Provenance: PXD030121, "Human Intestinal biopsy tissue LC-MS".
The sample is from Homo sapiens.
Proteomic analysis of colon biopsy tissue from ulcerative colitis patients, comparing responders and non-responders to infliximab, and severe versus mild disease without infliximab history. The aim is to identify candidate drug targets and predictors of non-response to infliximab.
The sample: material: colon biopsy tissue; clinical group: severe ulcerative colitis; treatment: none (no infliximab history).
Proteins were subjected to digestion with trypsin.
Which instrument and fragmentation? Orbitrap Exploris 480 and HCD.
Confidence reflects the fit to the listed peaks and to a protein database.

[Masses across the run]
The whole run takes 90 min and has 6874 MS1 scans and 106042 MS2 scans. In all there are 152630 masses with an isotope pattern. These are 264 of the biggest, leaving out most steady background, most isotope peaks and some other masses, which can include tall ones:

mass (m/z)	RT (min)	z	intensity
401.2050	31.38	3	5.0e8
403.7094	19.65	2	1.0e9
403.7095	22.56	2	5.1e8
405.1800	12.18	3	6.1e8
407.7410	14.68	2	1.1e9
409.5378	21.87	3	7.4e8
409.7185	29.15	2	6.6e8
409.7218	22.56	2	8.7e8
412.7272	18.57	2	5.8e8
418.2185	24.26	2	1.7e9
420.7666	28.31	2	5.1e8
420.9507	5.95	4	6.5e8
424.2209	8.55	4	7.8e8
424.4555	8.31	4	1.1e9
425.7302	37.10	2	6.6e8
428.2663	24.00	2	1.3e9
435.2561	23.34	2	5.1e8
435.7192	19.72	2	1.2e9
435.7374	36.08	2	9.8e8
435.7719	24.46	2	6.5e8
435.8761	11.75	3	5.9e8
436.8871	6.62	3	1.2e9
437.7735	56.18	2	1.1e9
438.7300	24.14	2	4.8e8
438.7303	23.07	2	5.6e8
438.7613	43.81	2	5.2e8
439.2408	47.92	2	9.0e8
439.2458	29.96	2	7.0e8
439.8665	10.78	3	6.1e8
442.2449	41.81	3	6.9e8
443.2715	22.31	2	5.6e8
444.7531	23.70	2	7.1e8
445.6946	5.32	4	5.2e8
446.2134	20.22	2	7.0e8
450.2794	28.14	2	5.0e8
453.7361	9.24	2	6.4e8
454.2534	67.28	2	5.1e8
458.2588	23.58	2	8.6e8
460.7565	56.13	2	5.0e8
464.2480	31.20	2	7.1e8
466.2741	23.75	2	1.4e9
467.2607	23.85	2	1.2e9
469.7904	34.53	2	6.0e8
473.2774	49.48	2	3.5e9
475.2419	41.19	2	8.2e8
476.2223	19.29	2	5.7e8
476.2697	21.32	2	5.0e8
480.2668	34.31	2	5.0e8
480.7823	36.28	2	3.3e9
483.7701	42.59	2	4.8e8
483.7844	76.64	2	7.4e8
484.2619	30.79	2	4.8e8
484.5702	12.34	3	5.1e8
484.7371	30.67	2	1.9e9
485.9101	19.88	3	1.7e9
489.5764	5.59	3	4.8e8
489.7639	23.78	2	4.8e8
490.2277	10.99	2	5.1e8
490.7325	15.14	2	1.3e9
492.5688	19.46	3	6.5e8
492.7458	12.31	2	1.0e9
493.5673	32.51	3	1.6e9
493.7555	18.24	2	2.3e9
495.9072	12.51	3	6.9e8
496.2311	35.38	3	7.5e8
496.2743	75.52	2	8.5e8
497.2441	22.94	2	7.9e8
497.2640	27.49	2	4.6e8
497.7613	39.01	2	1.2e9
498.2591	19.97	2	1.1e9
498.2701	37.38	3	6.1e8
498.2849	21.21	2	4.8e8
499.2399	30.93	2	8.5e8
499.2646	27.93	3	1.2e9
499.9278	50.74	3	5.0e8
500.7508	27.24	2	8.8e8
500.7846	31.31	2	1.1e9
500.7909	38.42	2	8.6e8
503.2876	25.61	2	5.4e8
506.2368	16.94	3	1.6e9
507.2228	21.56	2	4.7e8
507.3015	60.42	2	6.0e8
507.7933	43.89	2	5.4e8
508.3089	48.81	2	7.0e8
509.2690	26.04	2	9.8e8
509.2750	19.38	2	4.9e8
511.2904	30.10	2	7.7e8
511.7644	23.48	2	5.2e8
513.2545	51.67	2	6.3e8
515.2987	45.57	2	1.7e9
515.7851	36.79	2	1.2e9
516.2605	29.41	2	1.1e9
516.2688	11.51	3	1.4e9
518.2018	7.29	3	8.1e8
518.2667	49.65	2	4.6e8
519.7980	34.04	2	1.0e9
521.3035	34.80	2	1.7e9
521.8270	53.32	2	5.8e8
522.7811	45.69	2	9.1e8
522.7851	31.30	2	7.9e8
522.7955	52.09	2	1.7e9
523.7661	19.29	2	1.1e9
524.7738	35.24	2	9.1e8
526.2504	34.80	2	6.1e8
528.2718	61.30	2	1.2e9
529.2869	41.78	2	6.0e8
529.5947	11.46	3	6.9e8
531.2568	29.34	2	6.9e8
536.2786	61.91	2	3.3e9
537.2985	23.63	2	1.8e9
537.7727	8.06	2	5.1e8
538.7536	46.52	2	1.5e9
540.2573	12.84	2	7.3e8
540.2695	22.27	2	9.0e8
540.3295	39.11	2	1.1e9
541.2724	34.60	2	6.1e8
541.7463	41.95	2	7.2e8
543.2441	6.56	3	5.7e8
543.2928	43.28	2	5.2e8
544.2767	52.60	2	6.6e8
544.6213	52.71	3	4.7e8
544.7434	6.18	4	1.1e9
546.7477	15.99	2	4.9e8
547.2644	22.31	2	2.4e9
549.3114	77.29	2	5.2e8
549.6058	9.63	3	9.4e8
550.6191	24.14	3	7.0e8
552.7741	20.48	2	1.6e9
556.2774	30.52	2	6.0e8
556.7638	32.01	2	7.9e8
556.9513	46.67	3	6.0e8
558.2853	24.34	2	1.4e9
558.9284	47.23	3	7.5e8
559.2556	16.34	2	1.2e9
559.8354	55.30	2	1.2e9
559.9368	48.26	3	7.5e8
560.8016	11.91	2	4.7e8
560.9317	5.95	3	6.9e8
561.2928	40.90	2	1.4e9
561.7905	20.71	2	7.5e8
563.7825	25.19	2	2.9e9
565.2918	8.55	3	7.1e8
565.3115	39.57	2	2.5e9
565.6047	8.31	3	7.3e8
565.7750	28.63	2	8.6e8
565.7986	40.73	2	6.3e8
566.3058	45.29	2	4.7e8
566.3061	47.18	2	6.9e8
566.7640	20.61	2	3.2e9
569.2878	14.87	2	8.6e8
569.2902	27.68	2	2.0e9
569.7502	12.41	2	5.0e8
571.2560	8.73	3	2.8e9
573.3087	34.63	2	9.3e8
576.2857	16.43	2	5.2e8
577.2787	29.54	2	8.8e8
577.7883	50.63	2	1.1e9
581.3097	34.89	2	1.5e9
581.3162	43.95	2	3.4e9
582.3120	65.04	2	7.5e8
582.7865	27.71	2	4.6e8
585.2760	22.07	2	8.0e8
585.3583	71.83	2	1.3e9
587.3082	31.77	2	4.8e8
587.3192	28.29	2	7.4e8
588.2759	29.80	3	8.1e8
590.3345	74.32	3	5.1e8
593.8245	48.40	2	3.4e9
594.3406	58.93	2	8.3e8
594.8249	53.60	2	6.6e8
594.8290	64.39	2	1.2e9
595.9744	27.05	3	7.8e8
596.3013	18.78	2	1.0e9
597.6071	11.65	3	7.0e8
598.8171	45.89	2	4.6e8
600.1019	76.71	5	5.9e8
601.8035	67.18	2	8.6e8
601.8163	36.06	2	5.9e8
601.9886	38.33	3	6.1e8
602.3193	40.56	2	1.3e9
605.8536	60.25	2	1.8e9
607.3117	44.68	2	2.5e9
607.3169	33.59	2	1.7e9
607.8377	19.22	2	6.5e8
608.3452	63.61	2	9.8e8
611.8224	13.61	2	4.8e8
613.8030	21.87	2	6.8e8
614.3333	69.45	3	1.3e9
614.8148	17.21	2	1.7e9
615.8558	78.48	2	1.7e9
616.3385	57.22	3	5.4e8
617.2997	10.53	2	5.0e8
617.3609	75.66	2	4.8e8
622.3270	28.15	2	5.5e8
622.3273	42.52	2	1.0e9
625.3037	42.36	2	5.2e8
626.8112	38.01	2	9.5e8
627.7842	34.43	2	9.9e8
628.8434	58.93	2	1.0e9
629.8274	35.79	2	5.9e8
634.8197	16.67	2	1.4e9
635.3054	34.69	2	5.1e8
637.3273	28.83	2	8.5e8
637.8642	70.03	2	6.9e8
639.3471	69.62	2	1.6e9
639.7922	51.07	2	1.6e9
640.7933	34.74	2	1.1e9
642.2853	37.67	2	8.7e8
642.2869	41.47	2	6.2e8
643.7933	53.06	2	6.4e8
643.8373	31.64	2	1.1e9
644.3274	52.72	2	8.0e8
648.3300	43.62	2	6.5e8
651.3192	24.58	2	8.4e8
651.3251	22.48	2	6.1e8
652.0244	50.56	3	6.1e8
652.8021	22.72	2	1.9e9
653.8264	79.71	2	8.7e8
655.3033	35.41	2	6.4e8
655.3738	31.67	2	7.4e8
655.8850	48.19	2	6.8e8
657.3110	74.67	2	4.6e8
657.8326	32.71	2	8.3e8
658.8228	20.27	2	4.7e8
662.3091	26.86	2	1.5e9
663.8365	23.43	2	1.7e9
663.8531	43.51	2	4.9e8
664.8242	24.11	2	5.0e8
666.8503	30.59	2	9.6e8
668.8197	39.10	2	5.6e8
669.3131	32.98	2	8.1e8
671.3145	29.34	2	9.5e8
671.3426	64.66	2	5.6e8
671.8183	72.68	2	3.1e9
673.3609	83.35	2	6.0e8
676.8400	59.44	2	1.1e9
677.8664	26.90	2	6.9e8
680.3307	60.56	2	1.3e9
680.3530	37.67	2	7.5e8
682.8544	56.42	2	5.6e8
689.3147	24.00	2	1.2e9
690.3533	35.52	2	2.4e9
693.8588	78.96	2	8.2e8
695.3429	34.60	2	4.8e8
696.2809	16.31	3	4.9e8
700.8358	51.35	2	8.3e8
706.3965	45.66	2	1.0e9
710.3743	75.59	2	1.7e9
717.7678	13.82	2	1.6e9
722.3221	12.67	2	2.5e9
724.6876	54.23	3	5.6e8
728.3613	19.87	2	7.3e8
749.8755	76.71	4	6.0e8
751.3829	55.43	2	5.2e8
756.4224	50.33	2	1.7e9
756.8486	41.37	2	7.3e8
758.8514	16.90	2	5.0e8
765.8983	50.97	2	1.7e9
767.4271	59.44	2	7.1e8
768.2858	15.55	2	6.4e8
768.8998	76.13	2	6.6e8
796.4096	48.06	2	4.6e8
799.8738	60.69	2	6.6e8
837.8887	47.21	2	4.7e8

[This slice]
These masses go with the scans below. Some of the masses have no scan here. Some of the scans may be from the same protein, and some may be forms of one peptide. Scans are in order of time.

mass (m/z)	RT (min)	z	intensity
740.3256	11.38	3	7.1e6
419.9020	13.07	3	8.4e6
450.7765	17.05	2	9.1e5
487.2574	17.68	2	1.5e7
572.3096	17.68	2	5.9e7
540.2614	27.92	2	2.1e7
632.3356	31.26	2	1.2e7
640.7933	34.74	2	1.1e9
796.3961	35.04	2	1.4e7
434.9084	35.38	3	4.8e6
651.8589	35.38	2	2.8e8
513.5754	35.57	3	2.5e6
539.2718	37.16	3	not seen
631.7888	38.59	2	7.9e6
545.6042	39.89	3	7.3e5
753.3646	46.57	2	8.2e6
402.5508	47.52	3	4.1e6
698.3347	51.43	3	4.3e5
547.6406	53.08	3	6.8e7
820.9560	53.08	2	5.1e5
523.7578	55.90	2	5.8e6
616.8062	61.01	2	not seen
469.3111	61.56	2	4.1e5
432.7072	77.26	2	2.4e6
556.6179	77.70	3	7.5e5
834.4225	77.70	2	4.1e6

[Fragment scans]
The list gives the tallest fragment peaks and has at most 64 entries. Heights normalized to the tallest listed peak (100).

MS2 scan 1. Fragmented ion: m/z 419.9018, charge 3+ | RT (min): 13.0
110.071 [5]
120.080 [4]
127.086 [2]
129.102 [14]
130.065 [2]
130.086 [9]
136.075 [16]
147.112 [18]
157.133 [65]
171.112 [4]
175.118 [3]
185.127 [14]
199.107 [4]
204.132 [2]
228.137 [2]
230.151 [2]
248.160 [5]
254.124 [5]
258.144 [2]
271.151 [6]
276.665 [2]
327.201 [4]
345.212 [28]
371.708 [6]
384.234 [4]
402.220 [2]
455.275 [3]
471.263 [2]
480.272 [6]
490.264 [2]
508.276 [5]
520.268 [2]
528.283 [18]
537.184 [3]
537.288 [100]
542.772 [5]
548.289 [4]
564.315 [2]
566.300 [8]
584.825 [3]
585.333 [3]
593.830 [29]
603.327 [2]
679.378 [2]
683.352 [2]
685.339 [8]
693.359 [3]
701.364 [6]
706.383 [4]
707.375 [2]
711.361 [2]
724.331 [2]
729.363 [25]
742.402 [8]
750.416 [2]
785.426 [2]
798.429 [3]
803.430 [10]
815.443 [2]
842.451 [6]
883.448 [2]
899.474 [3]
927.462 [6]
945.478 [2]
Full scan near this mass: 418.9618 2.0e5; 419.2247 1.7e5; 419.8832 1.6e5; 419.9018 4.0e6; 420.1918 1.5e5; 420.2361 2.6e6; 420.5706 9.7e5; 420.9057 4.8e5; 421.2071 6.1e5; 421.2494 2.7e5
Assignment: ALNRPPTYPTK
Posterior probability: 0.99
Runners-up: nothing close
From: Eukaryotic translation initiation factor 5 (EIF5, P55010)
Fragment ions: y1 at 147.112, y2 at 248.160, y3 at 345.212, y4 at 508.276, y6 at 706.383, y7 at 803.430, y7++ at 402.220, y8++ at 480.272, y9++ at 537.288, y10++ at 593.830, b2 at 185.127, b4 at 455.275, b4++ at 228.137, b5++ at 276.665, b7 at 750.416, y1-H2O at 129.102, y1-NH3 at 130.086, y2-H2O at 230.151, y3-H2O at 327.201, y4-H2O at 490.264, y7-H2O at 785.426, y8-H2O++ at 471.263, y9-H2O++ at 528.283, y10-H2O++ at 584.825, a2 at 157.133, internal PT-CO at 171.112, internal PT at 199.107, internal NR at 271.151, internal LNR at 384.234, immonium Y at 136.075

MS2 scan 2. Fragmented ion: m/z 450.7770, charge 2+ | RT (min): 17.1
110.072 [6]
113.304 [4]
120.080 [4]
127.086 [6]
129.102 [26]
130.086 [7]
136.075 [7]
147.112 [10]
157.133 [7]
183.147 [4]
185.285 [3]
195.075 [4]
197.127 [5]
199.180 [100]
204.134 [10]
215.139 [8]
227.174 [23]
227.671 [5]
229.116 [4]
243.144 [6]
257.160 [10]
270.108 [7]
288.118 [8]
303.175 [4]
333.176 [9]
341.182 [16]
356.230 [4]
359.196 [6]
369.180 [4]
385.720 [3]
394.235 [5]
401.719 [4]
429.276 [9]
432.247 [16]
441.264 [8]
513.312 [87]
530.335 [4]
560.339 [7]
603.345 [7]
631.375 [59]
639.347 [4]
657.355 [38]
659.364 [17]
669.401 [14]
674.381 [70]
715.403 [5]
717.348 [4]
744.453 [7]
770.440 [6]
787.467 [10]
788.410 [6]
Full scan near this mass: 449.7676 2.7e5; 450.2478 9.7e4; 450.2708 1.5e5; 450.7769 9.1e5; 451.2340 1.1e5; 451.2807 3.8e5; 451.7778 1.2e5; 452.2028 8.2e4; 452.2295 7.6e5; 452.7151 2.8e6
Assignment: LIAK[Carbamyl]VEGK
Posterior probability: 0.90
Runners-up: nothing close
From: Eukaryotic translation initiation factor 5 (EIF5, P55010)
Fragment ions: y1 at 147.112, y2 at 204.134, y3 at 333.176, y4 at 432.247, y5 at 603.345, y6 at 674.381, y7 at 787.467, y7++ at 394.235, b2 at 227.174, y1-H2O at 129.102, y1-NH3 at 130.086, y6-NH3 at 657.355, y7-NH3 at 770.440, y7-NH3++ at 385.720, a2 at 199.180, internal VE at 229.116, internal AK[Carbamyl] at 243.144, internal IAK[Carbamyl] at 356.230

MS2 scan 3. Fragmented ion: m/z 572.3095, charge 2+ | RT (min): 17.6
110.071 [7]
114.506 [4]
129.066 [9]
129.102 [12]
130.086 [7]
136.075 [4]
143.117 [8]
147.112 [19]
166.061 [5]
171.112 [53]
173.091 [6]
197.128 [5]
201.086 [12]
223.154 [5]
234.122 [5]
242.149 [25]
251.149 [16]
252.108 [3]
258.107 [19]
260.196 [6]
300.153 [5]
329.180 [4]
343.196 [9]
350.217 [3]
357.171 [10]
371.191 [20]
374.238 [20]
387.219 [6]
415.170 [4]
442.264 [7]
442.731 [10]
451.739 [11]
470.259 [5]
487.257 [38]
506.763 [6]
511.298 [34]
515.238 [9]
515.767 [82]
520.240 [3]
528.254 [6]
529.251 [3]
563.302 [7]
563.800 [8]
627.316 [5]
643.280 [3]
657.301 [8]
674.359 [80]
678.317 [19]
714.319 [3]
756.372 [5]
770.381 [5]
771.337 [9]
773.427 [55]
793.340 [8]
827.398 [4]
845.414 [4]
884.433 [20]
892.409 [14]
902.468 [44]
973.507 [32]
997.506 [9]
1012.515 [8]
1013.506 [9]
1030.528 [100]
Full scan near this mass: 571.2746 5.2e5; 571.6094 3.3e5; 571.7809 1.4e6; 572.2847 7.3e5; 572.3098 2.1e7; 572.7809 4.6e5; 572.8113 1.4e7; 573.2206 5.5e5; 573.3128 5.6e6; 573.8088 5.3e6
Assignment: IGAEVYHNLK
Posterior probability: 0.99
Runners-up: nothing close
From: Alpha-enolase (ENO1, P06733)
Fragment ions: y1 at 147.112, y2 at 260.196, y3 at 374.238, y4 at 511.298, y5 at 674.359, y6 at 773.427, y6++ at 387.219, y7 at 902.468, y7++ at 451.739, y8 at 973.507, y8++ at 487.257, y9 at 1030.528, y9++ at 515.767, b2 at 171.112, b3 at 242.149, b4 at 371.191, b5 at 470.259, b7 at 770.381, b9 at 997.506, y1-H2O at 129.102, y1-NH3 at 130.086, y7-H2O++ at 442.731, y9-H2O at 1012.515, y9-NH3 at 1013.506, y9-H2O++ at 506.763, a2 at 143.117, a4 at 343.196, a5 at 442.264, precursor-H2O++ at 563.302, precursor-NH3++ at 563.800, internal GA at 129.066, internal AE-CO at 173.091, internal AE at 201.086, internal HN at 252.108, internal GAE at 258.107, internal AEV at 300.153, internal YHN at 415.170, internal YHNL at 528.254, immonium H at 110.071, immonium Y at 136.075

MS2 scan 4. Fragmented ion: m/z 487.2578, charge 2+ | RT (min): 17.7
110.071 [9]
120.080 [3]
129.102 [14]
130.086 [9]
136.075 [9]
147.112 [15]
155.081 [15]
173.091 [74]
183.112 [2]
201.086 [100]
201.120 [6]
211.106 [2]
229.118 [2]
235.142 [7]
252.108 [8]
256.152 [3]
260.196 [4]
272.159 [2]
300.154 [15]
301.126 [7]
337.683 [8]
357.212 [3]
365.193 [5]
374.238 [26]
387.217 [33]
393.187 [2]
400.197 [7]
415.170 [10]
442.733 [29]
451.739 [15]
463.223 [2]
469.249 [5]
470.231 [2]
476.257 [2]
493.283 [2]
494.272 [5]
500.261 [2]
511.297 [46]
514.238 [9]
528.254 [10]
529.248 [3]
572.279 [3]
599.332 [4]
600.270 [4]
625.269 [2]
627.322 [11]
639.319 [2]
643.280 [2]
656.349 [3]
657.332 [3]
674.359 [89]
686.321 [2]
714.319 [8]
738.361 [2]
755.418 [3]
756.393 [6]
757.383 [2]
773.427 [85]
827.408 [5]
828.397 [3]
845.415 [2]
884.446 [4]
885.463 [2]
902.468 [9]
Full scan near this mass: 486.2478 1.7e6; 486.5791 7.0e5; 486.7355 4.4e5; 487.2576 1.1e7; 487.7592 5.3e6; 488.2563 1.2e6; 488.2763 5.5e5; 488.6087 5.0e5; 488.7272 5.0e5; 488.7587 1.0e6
Against scan 3, this peptide measures about 170.10 Da lighter. The two peak together, so the shorter may have broken off the longer in the ion source. Recurring here: scan 3's y2, y3, y4, y5, y6, y6++, y7 and y7++. Shifted by that mass: scan 3's b4 to 201.086 (b2 here), b5 to 300.154 (b3 here), b7 to 600.270 (b5 here), b9 to 827.408 (b7 here).
Assignment: AEVYHNLK
Posterior probability: 0.99
Runners-up: nothing close
From: Alpha-enolase (ENO1, P06733)
Fragment ions: y1 at 147.112, y2 at 260.196, y3 at 374.238, y4 at 511.297, y4++ at 256.152, y5 at 674.359, y5++ at 337.683, y6 at 773.427, y6++ at 387.217, y7 at 902.468, y7++ at 451.739, b2 at 201.086, b3 at 300.154, b5 at 600.270, b6 at 714.319, b7 at 827.408, y1-H2O at 129.102, y1-NH3 at 130.086, y3-NH3 at 357.212, y4-H2O at 493.283, y4-NH3 at 494.272, y5-NH3 at 657.332, y7-H2O++ at 442.733, a2 at 173.091, a3 at 272.159, a5 at 572.279, a6 at 686.321, internal EV-H2O at 211.106, internal EV at 229.118, internal HN at 252.108, internal YH at 301.126, internal HNL at 365.193, internal VYH at 400.197, internal YHN at 415.170, internal VYHN at 514.238, internal YHNL at 528.254, immonium H at 110.071, immonium Y at 136.075

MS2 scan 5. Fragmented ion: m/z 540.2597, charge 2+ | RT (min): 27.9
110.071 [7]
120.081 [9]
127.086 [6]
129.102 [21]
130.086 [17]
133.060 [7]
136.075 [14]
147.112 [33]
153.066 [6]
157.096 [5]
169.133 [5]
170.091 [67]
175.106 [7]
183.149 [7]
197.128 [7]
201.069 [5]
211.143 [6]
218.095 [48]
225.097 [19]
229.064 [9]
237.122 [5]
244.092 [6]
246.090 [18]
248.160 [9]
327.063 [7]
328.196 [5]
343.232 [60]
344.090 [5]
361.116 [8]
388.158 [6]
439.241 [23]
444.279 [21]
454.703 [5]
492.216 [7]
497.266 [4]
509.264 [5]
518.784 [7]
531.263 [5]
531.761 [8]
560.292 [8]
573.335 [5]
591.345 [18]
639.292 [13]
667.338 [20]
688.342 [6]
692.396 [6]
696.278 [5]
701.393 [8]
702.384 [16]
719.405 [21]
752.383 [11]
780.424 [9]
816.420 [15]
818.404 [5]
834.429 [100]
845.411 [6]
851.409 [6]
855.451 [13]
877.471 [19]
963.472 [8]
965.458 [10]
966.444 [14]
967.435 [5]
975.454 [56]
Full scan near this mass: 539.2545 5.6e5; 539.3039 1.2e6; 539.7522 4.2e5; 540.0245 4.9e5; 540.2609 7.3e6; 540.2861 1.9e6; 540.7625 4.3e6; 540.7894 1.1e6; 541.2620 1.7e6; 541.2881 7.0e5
Assignment: NMDQFTPVK
Posterior probability: 0.99
Runners-up: nothing close
From: F-actin-capping protein subunit alpha-1 (CAPZA1, P52907)
Fragment ions: y1 at 147.112, y3 at 343.232, y4 at 444.279, y5 at 591.345, y6 at 719.405, y7 at 834.429, b2 at 246.090, b3 at 361.116, y1-H2O at 129.102, y1-NH3 at 130.086, y5-H2O at 573.335, y6-H2O at 701.393, y6-NH3 at 702.384, y7-H2O at 816.420, b2-NH3 at 229.064, b3-NH3 at 344.090, a2 at 218.095, internal PV-CO at 169.133, internal PV at 197.128, internal DQ at 244.092, immonium F at 120.081

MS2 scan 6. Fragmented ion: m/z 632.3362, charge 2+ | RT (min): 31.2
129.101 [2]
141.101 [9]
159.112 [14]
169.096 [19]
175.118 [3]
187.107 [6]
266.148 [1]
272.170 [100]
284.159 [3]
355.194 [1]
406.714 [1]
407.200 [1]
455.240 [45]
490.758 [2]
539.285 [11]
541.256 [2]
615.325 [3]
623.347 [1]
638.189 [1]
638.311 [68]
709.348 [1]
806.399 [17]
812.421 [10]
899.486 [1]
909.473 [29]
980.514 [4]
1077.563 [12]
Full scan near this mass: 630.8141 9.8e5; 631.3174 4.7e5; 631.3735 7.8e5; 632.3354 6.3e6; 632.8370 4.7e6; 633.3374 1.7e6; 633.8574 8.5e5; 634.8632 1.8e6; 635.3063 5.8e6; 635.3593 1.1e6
Assignment: SVPAPPSQLDPR
Posterior probability: 0.99
Runners-up: nothing close
From: Protein phosphatase 1 regulatory subunit 1B (PPP1R1B, Q9UD71)
Fragment ions: y1 at 175.118, y2 at 272.170, y7 at 812.421, y7++ at 406.714, y8 at 909.473, y8++ at 455.240, y9 at 980.514, y9++ at 490.758, y10 at 1077.563, y10++ at 539.285, b2 at 187.107, b3 at 284.159, b4 at 355.194, b2-H2O at 169.096, b3-H2O at 266.148, a2 at 159.112, internal PSQLD at 541.256, internal PPSQLD at 638.311

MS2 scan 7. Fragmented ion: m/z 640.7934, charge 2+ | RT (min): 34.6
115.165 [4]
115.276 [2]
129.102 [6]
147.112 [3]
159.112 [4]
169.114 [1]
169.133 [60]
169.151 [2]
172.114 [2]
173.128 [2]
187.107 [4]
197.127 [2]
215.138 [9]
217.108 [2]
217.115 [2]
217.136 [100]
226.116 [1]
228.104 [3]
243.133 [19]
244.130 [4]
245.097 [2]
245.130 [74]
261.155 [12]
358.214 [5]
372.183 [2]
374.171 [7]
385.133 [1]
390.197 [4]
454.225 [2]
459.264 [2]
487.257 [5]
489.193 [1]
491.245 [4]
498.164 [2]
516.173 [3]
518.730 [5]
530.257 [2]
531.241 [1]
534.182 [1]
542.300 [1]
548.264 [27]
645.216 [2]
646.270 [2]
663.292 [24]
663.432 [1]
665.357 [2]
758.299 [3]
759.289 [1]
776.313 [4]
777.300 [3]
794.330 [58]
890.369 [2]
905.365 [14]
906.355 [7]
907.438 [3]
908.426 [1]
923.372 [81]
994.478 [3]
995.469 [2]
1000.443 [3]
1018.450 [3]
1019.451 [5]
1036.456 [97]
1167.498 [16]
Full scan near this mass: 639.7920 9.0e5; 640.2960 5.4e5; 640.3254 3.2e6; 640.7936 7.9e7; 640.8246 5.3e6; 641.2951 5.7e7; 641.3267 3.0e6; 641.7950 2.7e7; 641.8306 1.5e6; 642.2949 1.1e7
Assignment: LMIEMDGTENK
Posterior probability: 0.99
Runners-up: nothing close
From: Alpha-enolase (ENO1, P06733)
Fragment ions: y1 at 147.112, y2 at 261.155, y3 at 390.197, y4 at 491.245, y5 at 548.264, y6 at 663.292, y7 at 794.330, y8 at 923.372, y9 at 1036.456, y9++ at 518.730, y10 at 1167.498, b2 at 245.130, b3 at 358.214, b4 at 487.257, y1-H2O at 129.102, y2-NH3 at 244.130, y3-H2O at 372.183, y5-H2O at 530.257, y5-NH3 at 531.241, y6-NH3 at 646.270, y7-NH3 at 777.300, y8-H2O at 905.365, y8-NH3 at 906.355, y9-H2O at 1018.450, a2 at 217.136, a4 at 459.264, internal IE-CO at 215.138, internal IE at 243.133, internal MIE at 374.171

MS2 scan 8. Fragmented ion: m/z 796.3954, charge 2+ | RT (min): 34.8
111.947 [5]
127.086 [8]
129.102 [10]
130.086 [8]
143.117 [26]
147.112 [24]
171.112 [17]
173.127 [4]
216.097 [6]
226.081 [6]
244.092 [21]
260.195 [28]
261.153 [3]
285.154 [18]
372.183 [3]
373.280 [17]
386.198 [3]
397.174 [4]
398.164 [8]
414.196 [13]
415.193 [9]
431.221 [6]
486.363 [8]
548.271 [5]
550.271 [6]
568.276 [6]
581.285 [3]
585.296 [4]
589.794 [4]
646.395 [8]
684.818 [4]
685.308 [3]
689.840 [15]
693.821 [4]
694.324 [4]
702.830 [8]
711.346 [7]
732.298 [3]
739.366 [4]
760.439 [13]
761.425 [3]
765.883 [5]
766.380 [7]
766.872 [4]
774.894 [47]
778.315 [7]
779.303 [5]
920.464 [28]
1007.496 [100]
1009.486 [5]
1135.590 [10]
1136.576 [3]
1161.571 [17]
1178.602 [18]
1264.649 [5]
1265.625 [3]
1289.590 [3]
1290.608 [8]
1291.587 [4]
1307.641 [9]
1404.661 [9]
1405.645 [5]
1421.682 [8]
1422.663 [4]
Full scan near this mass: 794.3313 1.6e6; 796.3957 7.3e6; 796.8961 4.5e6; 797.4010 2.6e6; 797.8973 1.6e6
Assignment: AVNEK[Carbamyl]SC[Carbamidomethyl]NC[Carbamidomethyl]LLLK
Posterior probability: 0.90
Runners-up: nothing close
From: Alpha-enolase (ENO1, P06733)
Fragment ions: y1 at 147.112, y2 at 260.195, y3 at 373.280, y4 at 486.363, y5 at 646.395, y6 at 760.439, y7 at 920.464, y8 at 1007.496, y9 at 1178.602, y10 at 1307.641, y11 at 1421.682, y11++ at 711.346, b2 at 171.112, b3 at 285.154, b4 at 414.196, b5 at 585.296, y1-H2O at 129.102, y1-NH3 at 130.086, y9-NH3 at 1161.571, y9-NH3++ at 581.285, y10-NH3 at 1290.608, y11-NH3 at 1404.661, y11-NH3++ at 702.830, b4-NH3 at 397.174, a2 at 143.117, internal NE-CO at 216.097, internal NE-H2O at 226.081, internal NE at 244.092, internal NEK[Carbamyl] at 415.193

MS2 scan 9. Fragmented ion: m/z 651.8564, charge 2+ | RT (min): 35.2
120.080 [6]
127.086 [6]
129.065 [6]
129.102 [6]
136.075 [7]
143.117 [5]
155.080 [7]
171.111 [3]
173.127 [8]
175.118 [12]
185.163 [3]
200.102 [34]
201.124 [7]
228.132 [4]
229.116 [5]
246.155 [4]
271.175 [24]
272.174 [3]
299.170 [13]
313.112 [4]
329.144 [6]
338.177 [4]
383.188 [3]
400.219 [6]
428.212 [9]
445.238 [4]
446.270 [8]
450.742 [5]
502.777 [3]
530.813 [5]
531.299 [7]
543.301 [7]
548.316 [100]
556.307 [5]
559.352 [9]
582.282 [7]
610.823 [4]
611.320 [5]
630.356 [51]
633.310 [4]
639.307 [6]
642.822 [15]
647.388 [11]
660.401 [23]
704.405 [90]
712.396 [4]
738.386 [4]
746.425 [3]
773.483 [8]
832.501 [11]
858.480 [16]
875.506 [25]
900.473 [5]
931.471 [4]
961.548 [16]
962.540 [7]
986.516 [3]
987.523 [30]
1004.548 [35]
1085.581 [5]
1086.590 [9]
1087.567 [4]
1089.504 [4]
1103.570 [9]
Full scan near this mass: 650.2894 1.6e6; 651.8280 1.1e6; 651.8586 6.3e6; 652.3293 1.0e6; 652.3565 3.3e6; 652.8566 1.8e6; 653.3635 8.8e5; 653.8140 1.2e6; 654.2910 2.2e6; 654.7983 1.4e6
Assignment: AGAVEK[Carbamyl]GVPLYR
Posterior probability: 0.90
Runners-up: nothing close
From: Alpha-enolase (ENO1, P06733)
Fragment ions: y1 at 175.118, y2 at 338.177, y4 at 548.316, y5 at 647.388, y6 at 704.405, y7 at 875.506, y8 at 1004.548, y8++ at 502.777, b2 at 129.065, b3 at 200.102, b4 at 299.170, b5 at 428.212, y5-NH3 at 630.356, y7-NH3 at 858.480, y8-NH3 at 987.523, y9-NH3 at 1086.590, y9-H2O++ at 543.301, b6-NH3 at 582.282, b7-NH3 at 639.307, a4 at 271.175, a5 at 400.219, internal AV-CO at 143.117, internal AV at 171.111, internal VE-CO at 201.124, internal GAV at 228.132, internal VE at 229.116, immonium Y at 136.075

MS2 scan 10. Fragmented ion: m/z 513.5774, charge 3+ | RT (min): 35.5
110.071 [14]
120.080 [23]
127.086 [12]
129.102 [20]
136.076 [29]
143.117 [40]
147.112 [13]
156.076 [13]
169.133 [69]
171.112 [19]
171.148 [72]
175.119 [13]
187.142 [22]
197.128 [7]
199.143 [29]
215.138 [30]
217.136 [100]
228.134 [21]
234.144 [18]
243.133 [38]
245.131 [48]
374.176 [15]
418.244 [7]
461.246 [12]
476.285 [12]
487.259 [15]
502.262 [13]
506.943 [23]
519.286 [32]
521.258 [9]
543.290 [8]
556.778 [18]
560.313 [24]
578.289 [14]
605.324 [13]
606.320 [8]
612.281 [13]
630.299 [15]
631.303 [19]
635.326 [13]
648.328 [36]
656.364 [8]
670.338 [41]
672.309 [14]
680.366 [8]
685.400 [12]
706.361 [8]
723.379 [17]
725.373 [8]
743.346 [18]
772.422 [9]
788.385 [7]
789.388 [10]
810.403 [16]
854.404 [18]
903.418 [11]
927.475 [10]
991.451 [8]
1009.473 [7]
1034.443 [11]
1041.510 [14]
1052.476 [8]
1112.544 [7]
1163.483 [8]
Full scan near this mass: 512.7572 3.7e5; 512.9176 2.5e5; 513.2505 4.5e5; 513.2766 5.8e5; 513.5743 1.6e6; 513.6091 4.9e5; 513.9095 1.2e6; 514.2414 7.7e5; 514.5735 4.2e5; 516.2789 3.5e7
Compared with scan 7, the neutral mass is about 258.14 Da heavier. The peaks in common include that scan's b2, b4 and y1. Moved by the same mass: scan 7's y2 to 519.286 (y4 here), y3 to 648.328 (y5 here).
Assignment: LMIEMDGTENK[Carbamyl]SK
Posterior probability: 0.90
Runners-up: nothing close
From: Alpha-enolase (ENO1, P06733)
Fragment ions: y1 at 147.112, y2 at 234.144, y4 at 519.286, y5 at 648.328, b2 at 245.131, b4 at 487.259, y1-H2O at 129.102, y4-NH3 at 502.262, y5-NH3 at 631.303, y7-H2O at 788.385, y8-H2O at 903.418, a2 at 217.136, internal MIE at 374.176

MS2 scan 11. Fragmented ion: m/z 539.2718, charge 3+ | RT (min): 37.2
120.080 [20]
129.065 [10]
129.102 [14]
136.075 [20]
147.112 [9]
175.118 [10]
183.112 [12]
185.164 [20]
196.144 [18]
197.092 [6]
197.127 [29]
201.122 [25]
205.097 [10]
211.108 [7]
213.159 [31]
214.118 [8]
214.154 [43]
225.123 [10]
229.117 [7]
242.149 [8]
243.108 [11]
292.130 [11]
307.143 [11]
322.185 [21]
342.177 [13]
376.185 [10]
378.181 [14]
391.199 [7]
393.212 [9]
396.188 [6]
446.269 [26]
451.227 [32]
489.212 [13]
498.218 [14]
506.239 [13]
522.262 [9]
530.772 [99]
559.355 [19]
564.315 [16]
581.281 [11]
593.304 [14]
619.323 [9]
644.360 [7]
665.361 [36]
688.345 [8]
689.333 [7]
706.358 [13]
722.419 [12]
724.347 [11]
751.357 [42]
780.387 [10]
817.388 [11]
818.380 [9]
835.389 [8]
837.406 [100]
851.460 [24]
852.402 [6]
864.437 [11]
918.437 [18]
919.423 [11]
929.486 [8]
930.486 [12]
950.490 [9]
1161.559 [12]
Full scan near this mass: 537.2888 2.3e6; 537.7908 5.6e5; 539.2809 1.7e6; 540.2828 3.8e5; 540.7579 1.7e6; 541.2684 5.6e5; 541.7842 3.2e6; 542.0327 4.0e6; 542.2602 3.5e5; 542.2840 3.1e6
Assignment: VNQIGSVT[Dehydrated]ESIQAC[Carbamidomethyl]K
Posterior probability: 0.70
Runners-up: VNQIGS[Dehydrated]VTESIQAC[Carbamidomethyl]K 0.05
Localization is not certain.
From: Alpha-enolase (ENO1, P06733) (or a close relative), if the peptide is right
Fragment ions, taking the likeliest candidate: y1 at 147.112, y2 at 307.143, y3 at 378.181, y4 at 506.239, y5 at 619.323, y6 at 706.358, y7 at 835.389, y8 at 918.437, y11 at 1161.559, y11++ at 581.281, b2 at 214.118, b3 at 342.177, y1-H2O at 129.102, y4-NH3 at 489.212, y6-H2O at 688.345, y6-NH3 at 689.333, y7-H2O at 817.388, y7-NH3 at 818.380, b2-NH3 at 197.092

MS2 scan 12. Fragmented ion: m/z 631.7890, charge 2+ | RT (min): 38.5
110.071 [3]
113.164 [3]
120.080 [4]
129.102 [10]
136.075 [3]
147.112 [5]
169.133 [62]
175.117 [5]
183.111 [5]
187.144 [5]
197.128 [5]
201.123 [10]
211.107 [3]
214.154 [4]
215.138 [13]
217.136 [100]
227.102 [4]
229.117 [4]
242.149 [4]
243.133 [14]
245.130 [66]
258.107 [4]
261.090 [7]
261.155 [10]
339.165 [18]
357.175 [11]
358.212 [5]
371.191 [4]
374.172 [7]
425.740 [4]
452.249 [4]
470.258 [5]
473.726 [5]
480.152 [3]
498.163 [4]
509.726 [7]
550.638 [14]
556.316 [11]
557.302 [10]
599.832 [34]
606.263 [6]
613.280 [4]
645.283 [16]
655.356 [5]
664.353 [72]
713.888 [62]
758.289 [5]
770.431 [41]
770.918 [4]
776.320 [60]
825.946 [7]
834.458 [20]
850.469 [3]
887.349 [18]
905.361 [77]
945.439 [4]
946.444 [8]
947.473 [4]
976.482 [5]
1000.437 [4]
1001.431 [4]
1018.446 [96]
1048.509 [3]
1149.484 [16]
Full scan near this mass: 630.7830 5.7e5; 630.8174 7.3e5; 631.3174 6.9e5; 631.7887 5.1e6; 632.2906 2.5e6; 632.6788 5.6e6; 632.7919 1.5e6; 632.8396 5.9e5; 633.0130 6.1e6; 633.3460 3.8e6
Assignment: LMIEMDGT[Dehydrated]ENK
Posterior probability: 0.40
Runners-up: LMIEMD[Dehydrated]GTENK 0.30; LMIEMDGTE[Dehydrated]NK 0.20
Localization is not certain.
From: Alpha-enolase (ENO1, P06733)
Fragment ions, taking the likeliest candidate: y1 at 147.112, y2 at 261.155, y6 at 645.283, y7 at 776.320, y8 at 905.361, y9 at 1018.446, y9++ at 509.726, y10 at 1149.484, b2 at 245.130, b3 at 358.212, y1-H2O at 129.102, y8-H2O at 887.349, y9-H2O at 1000.437, a2 at 217.136, internal IE-CO at 215.138, internal IE at 243.133, internal EM at 261.090, internal MIE at 374.172

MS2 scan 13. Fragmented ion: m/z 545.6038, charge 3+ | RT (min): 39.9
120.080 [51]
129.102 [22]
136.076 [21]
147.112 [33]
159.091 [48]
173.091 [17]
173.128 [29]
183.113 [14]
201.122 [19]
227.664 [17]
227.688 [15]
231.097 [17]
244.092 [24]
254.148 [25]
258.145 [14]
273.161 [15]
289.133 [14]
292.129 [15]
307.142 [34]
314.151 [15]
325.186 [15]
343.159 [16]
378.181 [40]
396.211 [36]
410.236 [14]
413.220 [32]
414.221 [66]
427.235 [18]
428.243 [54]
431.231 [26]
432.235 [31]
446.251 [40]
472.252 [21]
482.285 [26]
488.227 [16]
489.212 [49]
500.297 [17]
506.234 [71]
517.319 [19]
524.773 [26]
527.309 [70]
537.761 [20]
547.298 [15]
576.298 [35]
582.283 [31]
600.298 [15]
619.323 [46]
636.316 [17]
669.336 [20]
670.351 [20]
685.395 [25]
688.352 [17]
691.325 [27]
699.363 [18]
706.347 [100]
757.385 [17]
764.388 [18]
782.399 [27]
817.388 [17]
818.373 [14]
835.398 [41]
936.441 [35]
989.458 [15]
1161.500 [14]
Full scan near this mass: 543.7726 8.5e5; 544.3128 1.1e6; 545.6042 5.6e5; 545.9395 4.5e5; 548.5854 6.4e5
Assignment: VN[Deamidated]QIGSVTESIQAC[Carbamidomethyl]K
Posterior probability: 0.50
Runners-up: VN[Deamidated]QIGSVTESLQAC[Carbamidomethyl]K 0.50
These differ only by I and L, which have the same mass.
From: Alpha-enolase (ENO1, P06733) (or a close relative)
Fragment ions, taking the likeliest candidate: y1 at 147.112, y2 at 307.142, y3 at 378.181, y4 at 506.234, y5 at 619.323, y6 at 706.347, y7 at 835.398, y8 at 936.441, b3 at 343.159, b6 at 600.298, b7 at 699.363, y1-H2O at 129.102, y2-H2O at 289.133, y4-H2O at 488.227, y4-NH3 at 489.212, y6-H2O at 688.352, y7-H2O at 817.388, y7-NH3 at 818.373, b6-H2O at 582.283, b8-H2O at 782.399, internal IGS at 258.145

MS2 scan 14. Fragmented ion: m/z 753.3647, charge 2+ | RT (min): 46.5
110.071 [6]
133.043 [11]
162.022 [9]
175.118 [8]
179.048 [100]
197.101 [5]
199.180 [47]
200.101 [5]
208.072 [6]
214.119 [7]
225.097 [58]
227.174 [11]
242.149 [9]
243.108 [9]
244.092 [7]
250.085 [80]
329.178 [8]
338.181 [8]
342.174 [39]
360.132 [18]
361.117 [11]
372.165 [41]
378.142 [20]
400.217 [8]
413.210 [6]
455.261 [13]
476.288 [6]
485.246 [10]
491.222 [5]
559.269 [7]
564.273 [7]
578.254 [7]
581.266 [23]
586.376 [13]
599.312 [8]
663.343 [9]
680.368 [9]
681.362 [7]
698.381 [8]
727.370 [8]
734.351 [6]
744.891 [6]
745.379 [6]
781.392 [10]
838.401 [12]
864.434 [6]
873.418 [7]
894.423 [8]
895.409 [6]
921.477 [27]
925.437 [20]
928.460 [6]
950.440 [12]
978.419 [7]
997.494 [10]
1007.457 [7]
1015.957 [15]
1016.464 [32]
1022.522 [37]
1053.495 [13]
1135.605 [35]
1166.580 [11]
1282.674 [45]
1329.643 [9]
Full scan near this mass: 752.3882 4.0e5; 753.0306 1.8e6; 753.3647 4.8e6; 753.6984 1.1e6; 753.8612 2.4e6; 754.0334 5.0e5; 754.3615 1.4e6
Assignment: VNQIGSVTESIQAC[Carbamidomethyl]
Posterior probability: 0.50
Runners-up: VNQIGSVTESLQAC[Carbamidomethyl] 0.50
These differ only by I and L, which have the same mass.
From: Alpha-enolase (ENO1, P06733) (or a close relative)
Fragment ions, taking the likeliest candidate: y1 at 179.048, y2 at 250.085, y3 at 378.142, y4 at 491.222, y5 at 578.254, b2 at 214.119, b3 at 342.174, b4 at 455.261, b6 at 599.312, b7 at 698.381, b9 at 928.460, y3-H2O at 360.132, y3-NH3 at 361.117, b7-H2O at 680.368, b7-NH3 at 681.362, b10-H2O at 997.494, internal SIQ at 329.178, internal SIQA at 400.217, internal NQIG at 413.210, immonium C(cam) at 133.043

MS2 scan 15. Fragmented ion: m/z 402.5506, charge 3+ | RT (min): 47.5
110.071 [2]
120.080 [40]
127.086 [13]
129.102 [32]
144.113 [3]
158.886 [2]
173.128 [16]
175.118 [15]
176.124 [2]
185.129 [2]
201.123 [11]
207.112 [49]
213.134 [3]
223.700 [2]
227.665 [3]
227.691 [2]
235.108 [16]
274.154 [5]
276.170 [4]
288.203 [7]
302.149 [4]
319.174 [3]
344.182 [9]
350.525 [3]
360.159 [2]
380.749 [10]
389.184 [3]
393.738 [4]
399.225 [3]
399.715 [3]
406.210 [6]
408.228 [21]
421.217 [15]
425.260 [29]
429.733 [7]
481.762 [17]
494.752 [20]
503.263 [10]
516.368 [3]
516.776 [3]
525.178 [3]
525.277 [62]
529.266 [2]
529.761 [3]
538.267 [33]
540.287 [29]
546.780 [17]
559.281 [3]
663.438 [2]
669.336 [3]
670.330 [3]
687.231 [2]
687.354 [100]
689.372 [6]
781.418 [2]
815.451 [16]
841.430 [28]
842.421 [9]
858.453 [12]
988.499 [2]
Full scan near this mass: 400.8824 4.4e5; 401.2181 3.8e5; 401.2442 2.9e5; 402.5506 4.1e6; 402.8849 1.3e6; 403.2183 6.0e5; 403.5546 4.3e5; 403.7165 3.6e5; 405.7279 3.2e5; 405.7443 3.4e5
Assignment: ISFK[Carbamyl]FDHLR
Posterior probability: 0.85
Runners-up: nothing close
From: F-actin-capping protein subunit alpha-1 (CAPZA1, P52907)
Fragment ions: y1 at 175.118, y2 at 288.203, y3 at 425.260, y3++ at 213.134, y4 at 540.287, y5 at 687.354, y5++ at 344.182, y6 at 858.453, y6++ at 429.733, y7++ at 503.263, y8++ at 546.780, b2 at 201.123, y3-NH3 at 408.228, y5-H2O at 669.336, y5-NH3 at 670.330, y6-NH3 at 841.430, y6-NH3++ at 421.217, y7-NH3 at 988.499, y7-NH3++ at 494.752, y8-NH3++ at 538.267, a2 at 173.128, internal SF-CO at 207.112, internal SF at 235.108, internal FK[Carbamyl] at 319.174, internal SFK[Carbamyl] at 406.210, immonium H at 110.071, immonium F at 120.080, y1 iso1 at 176.124

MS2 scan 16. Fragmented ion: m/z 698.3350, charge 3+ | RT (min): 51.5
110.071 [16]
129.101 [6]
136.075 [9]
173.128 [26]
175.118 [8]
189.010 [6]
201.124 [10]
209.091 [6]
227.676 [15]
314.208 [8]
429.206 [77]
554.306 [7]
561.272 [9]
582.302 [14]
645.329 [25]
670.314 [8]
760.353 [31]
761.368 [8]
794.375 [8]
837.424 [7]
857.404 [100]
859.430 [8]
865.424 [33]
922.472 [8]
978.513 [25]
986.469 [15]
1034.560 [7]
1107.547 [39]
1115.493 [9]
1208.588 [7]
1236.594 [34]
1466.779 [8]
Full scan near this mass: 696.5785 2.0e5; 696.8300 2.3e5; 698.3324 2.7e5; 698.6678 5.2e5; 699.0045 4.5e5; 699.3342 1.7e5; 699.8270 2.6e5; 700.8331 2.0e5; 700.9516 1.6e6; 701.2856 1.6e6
Assignment: SLLMHPDALEEPDDQNRI
Posterior probability: 0.99
Runners-up: nothing close
From: Low affinity immunoglobulin gamma Fc region receptor II-b (FCGR2B, P31994)
Fragment ions: y5 at 645.329, y6 at 760.353, y7 at 857.404, y7++ at 429.206, y8 at 986.469, y9 at 1115.493, b2 at 201.124, b3 at 314.208, b5 at 582.302, b7 at 794.375, b8 at 865.424, b9 at 978.513, b10 at 1107.547, b11 at 1236.594, a2 at 173.128, a5 at 554.306, a8 at 837.424, a11 at 1208.588, immonium H at 110.071

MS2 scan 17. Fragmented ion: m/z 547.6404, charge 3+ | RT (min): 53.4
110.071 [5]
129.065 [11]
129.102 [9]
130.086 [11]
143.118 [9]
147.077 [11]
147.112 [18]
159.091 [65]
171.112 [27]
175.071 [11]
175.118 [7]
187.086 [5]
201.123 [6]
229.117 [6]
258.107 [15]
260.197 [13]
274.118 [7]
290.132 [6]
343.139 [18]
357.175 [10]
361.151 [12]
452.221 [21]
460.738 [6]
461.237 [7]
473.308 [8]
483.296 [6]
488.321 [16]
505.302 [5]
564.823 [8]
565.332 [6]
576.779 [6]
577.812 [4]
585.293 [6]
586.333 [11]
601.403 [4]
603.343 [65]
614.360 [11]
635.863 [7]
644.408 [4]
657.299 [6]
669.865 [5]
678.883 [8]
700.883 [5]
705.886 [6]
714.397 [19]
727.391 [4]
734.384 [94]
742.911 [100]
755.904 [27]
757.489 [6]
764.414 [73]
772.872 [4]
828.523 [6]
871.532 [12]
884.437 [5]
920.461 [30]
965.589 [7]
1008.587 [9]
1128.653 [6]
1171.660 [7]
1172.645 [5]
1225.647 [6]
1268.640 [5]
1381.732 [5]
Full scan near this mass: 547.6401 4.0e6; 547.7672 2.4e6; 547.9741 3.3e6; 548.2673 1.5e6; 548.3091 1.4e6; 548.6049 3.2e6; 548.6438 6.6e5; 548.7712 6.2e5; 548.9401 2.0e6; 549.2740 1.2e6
Compared with scan 3, the neutral mass is about 497.29 Da heavier. Shared peaks include scan 3's b2, y1 and y2. Moved by the same mass, divided by the ion's charge: that scan's y3 to 871.532 (y7 here), y4 to 1008.587 (y8 here), y5 to 1171.660 (y9 here), y6++ to 635.863 (y10++ here), y9++ to 764.414 (y13++ here).
Assignment: IGAEVYHNLK[Carbamyl]NVIK
Posterior probability: 0.85
Runners-up: nothing close
From: Alpha-enolase (ENO1, P06733)
Fragment ions: y1 at 147.112, y2 at 260.197, y4 at 473.308, y5 at 644.408, y6 at 757.489, y7 at 871.532, y8 at 1008.587, y9 at 1171.660, y9++ at 586.333, y10++ at 635.863, y13++ at 764.414, b2 at 171.112, b8 at 884.437, b12 at 1381.732, y1-H2O at 129.102, y1-NH3 at 130.086, y9-NH3++ at 577.812, y12-NH3++ at 727.391, y13-NH3++ at 755.904, a2 at 143.118, internal GAE at 258.107, internal GAEV at 357.175, immonium H at 110.071

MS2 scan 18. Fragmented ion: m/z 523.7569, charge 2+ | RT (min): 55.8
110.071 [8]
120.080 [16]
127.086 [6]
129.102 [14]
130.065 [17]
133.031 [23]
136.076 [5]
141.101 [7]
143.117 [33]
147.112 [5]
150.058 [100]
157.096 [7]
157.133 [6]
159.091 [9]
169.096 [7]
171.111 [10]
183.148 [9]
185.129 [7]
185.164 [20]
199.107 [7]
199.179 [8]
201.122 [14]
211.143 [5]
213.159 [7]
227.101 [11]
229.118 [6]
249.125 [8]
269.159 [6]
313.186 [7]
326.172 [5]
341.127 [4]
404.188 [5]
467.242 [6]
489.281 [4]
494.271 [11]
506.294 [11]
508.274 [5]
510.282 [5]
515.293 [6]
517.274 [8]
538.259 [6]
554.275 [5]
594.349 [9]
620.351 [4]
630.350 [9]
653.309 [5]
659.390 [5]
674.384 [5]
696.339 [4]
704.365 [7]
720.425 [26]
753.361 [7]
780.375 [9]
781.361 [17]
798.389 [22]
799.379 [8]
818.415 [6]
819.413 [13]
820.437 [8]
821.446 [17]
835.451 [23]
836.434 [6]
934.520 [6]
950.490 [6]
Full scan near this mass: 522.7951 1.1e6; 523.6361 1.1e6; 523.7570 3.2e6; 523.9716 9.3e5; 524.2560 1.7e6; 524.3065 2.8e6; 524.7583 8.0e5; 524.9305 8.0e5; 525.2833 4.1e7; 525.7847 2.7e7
Assignment: LAQANGWGVM
Posterior probability: 0.60
Runners-up: nothing close
From: Alpha-enolase (ENO1, P06733), if the peptide is right
Fragment ions: y1 at 150.058, y2 at 249.125, b2 at 185.129, b3 at 313.186, b8 at 798.389, b6-NH3 at 538.259, b8-H2O at 780.375, b8-NH3 at 781.361, a2 at 157.133, immonium W at 159.091

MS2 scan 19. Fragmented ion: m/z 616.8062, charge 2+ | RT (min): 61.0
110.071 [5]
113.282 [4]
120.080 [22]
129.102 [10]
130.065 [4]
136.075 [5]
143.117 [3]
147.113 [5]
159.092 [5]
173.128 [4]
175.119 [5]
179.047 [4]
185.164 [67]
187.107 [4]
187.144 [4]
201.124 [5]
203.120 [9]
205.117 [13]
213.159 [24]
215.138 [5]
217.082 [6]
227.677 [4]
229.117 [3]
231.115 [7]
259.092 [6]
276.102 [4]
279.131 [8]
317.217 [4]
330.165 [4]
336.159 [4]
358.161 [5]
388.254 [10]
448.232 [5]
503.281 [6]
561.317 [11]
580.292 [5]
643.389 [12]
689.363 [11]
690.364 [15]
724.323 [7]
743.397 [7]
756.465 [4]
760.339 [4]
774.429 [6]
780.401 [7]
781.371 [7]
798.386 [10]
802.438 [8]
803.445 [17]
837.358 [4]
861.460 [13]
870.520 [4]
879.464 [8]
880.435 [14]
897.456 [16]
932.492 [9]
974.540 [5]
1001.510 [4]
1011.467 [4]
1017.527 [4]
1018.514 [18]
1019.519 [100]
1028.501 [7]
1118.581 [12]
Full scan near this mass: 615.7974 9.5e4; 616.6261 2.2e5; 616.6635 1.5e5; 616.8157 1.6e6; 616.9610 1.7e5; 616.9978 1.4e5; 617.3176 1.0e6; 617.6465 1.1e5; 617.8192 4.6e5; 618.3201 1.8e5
Assignment: LAQANGWGVMVS
Posterior probability: 0.60
Runners-up: nothing close
From: Alpha-enolase (ENO1, P06733), if the peptide is right
Fragment ions: y2 at 205.117, y3 at 336.159, b8 at 798.386, b9 at 897.456, b10 at 1028.501, y2-H2O at 187.107, b8-NH3 at 781.371, b9-NH3 at 880.435, b10-NH3 at 1011.467, immonium W at 159.092

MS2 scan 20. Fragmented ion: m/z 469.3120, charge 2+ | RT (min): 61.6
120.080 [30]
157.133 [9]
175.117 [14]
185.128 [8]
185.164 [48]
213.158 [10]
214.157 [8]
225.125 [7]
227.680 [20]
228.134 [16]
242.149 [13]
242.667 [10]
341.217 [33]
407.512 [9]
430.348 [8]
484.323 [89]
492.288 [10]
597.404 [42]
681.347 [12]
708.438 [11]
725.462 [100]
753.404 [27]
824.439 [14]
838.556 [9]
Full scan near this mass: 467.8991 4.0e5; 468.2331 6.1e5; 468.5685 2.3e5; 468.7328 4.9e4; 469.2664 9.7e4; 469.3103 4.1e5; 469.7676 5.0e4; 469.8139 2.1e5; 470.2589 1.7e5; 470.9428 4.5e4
Assignment: VLQIPLVR
Posterior probability: 0.99
Runners-up: nothing close
From: Hemicentin-2 (HMCN2, Q8NDA2)
Fragment ions: y1 at 175.117, y4 at 484.323, y4++ at 242.667, y5 at 597.404, y6 at 725.462, y7 at 838.556, b2 at 213.158, b3 at 341.217, y6-NH3 at 708.438, a2 at 185.164, internal LQ at 242.149

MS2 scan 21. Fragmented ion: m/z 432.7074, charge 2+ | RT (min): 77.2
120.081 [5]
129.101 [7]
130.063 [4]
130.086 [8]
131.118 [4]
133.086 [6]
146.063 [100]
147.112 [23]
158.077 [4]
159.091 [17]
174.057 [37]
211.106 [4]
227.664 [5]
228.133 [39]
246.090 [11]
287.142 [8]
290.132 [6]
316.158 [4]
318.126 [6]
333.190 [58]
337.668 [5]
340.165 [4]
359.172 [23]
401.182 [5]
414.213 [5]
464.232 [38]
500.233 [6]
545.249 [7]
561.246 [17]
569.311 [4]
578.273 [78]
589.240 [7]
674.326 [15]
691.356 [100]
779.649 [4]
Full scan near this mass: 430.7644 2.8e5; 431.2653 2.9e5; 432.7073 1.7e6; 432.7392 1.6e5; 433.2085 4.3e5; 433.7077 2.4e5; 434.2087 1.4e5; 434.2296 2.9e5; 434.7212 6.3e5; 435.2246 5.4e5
Assignment: [Acetyl]-MVGAMWK
Posterior probability: 0.90
Runners-up: nothing close
From: Probable serine carboxypeptidase CPVL (CPVL, Q9H3G5)
Fragment ions: y1 at 147.112, y2 at 333.190, y3 at 464.232, y6 at 691.356, b1 at 174.057, b4 at 401.182, y1-H2O at 129.101, y1-NH3 at 130.086, y6-NH3 at 674.326, y6-NH3++ at 337.668, a1 at 146.063, internal VGA at 228.133, internal MW-CO at 290.132, internal MW at 318.126, internal VGAM at 359.172, immonium W at 159.091

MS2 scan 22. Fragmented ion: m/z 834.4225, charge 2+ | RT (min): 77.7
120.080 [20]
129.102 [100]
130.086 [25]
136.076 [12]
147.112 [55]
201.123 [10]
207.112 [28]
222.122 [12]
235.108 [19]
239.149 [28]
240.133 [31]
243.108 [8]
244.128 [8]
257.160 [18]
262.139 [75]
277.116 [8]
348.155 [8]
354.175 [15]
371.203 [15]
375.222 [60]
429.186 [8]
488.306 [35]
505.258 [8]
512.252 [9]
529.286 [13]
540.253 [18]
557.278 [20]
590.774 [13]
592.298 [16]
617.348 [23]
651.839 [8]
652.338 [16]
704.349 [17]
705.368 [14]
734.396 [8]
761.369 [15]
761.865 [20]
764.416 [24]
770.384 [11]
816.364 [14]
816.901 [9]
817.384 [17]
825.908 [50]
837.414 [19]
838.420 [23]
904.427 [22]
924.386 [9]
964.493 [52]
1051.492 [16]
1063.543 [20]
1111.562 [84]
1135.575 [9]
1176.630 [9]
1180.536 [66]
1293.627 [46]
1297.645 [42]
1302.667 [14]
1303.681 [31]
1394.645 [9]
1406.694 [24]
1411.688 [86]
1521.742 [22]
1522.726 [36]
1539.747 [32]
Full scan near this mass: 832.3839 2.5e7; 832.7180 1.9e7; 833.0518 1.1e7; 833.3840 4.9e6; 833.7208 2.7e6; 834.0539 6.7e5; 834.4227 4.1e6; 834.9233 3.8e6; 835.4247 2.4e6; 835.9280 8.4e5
Assignment: KQNWFEAFEILDK
Posterior probability: 0.99
Runners-up: nothing close
From: Probable serine carboxypeptidase CPVL (CPVL, Q9H3G5)
Fragment ions: y1 at 147.112, y2 at 262.139, y3 at 375.222, y4 at 488.306, y5 at 617.348, y6 at 764.416, y8 at 964.493, y9 at 1111.562, y10 at 1297.645, y11 at 1411.688, y12 at 1539.747, y12++ at 770.384, b2 at 257.160, b3 at 371.203, b4 at 557.278, b5 at 704.349, b7 at 904.427, b8 at 1051.492, b9 at 1180.536, b9++ at 590.774, b10 at 1293.627, b11 at 1406.694, b12 at 1521.742, b12++ at 761.369, y1-H2O at 129.102, y1-NH3 at 130.086, y2-H2O at 244.128, y11-NH3 at 1394.645, y12-NH3 at 1522.726, y12-NH3++ at 761.865, b2-H2O at 239.149, b2-NH3 at 240.133, b3-NH3 at 354.175, b4-NH3 at 540.253, b6-NH3 at 816.364, a4 at 529.286, precursor-NH3++ at 825.908, internal QN at 243.108, internal FE at 277.116, internal FEA at 348.155, internal QNW at 429.186, immonium F at 120.080

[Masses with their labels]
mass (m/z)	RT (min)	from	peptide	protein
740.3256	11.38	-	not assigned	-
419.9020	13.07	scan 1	ALNRPPTYPTK	EIF5
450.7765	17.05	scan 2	LIAK[Carbamyl]VEGK	EIF5
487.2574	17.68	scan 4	AEVYHNLK	ENO1
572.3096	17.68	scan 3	IGAEVYHNLK	ENO1
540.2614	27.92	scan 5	NMDQFTPVK	CAPZA1
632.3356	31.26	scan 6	SVPAPPSQLDPR	PPP1R1B
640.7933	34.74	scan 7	LMIEMDGTENK	ENO1
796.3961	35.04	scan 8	AVNEK[Carbamyl]SC[Carbamidomethyl]NC[Carbamidomethyl]LLLK	ENO1
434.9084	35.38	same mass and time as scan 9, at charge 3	AGAVEK[Carbamyl]GVPLYR	ENO1
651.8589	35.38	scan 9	AGAVEK[Carbamyl]GVPLYR	ENO1
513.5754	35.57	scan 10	LMIEMDGTENK[Carbamyl]SK	ENO1
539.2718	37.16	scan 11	VNQIGSVT[Dehydrated]ESIQAC[Carbamidomethyl]K (uncertain)	ENO1 (or a close relative), if the peptide is right
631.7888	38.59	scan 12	LMIEMDGT[Dehydrated]ENK (site uncertain)	ENO1
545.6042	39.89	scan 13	VN[Deamidated]QIGSVTESIQAC[Carbamidomethyl]K (I or L uncertain)	ENO1 (or a close relative)
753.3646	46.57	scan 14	VNQIGSVTESIQAC[Carbamidomethyl] (I or L uncertain)	ENO1 (or a close relative)
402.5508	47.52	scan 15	ISFK[Carbamyl]FDHLR	CAPZA1
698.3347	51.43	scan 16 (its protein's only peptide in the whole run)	SLLMHPDALEEPDDQNRI	FCGR2B (rests on one peptide)
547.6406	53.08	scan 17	IGAEVYHNLK[Carbamyl]NVIK	ENO1
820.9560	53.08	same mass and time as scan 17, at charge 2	IGAEVYHNLK[Carbamyl]NVIK	ENO1
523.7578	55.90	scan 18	LAQANGWGVM (uncertain)	ENO1, if the peptide is right
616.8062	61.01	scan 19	LAQANGWGVMVS (uncertain)	ENO1, if the peptide is right
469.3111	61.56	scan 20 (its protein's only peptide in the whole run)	VLQIPLVR	HMCN2 (rests on one peptide)
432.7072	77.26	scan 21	[Acetyl]-MVGAMWK	CPVL
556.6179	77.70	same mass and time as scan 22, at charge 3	KQNWFEAFEILDK	CPVL
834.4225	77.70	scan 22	KQNWFEAFEILDK	CPVL

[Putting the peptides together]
- Scans 1 and 2: 2 peptides of Eukaryotic translation initiation factor 5 (EIF5, P55010). These scans cover residues 21-28 and 45-55 of its 431 residues.
- Scans 3, 4, 7, 8, 9, 10, 12, 13, 14 and 17: 9 peptides of Alpha-enolase (ENO1, P06733). These scans cover residues 93-105, 121-132, 184-197 and 331-358 of its 434 residues. 2 of the peptides could also come from a close relative. Scans 11, 18 and 19 may belong here too.
- Scans 5 and 15: 2 peptides of F-actin-capping protein subunit alpha-1 (CAPZA1, P52907). These scans cover residues 58-66 and 94-102 of its 286 residues.
- Scans 21 and 22: 2 peptides of Probable serine carboxypeptidase CPVL (CPVL, Q9H3G5). These scans cover residues 1-7 and 280-292 of its 476 residues.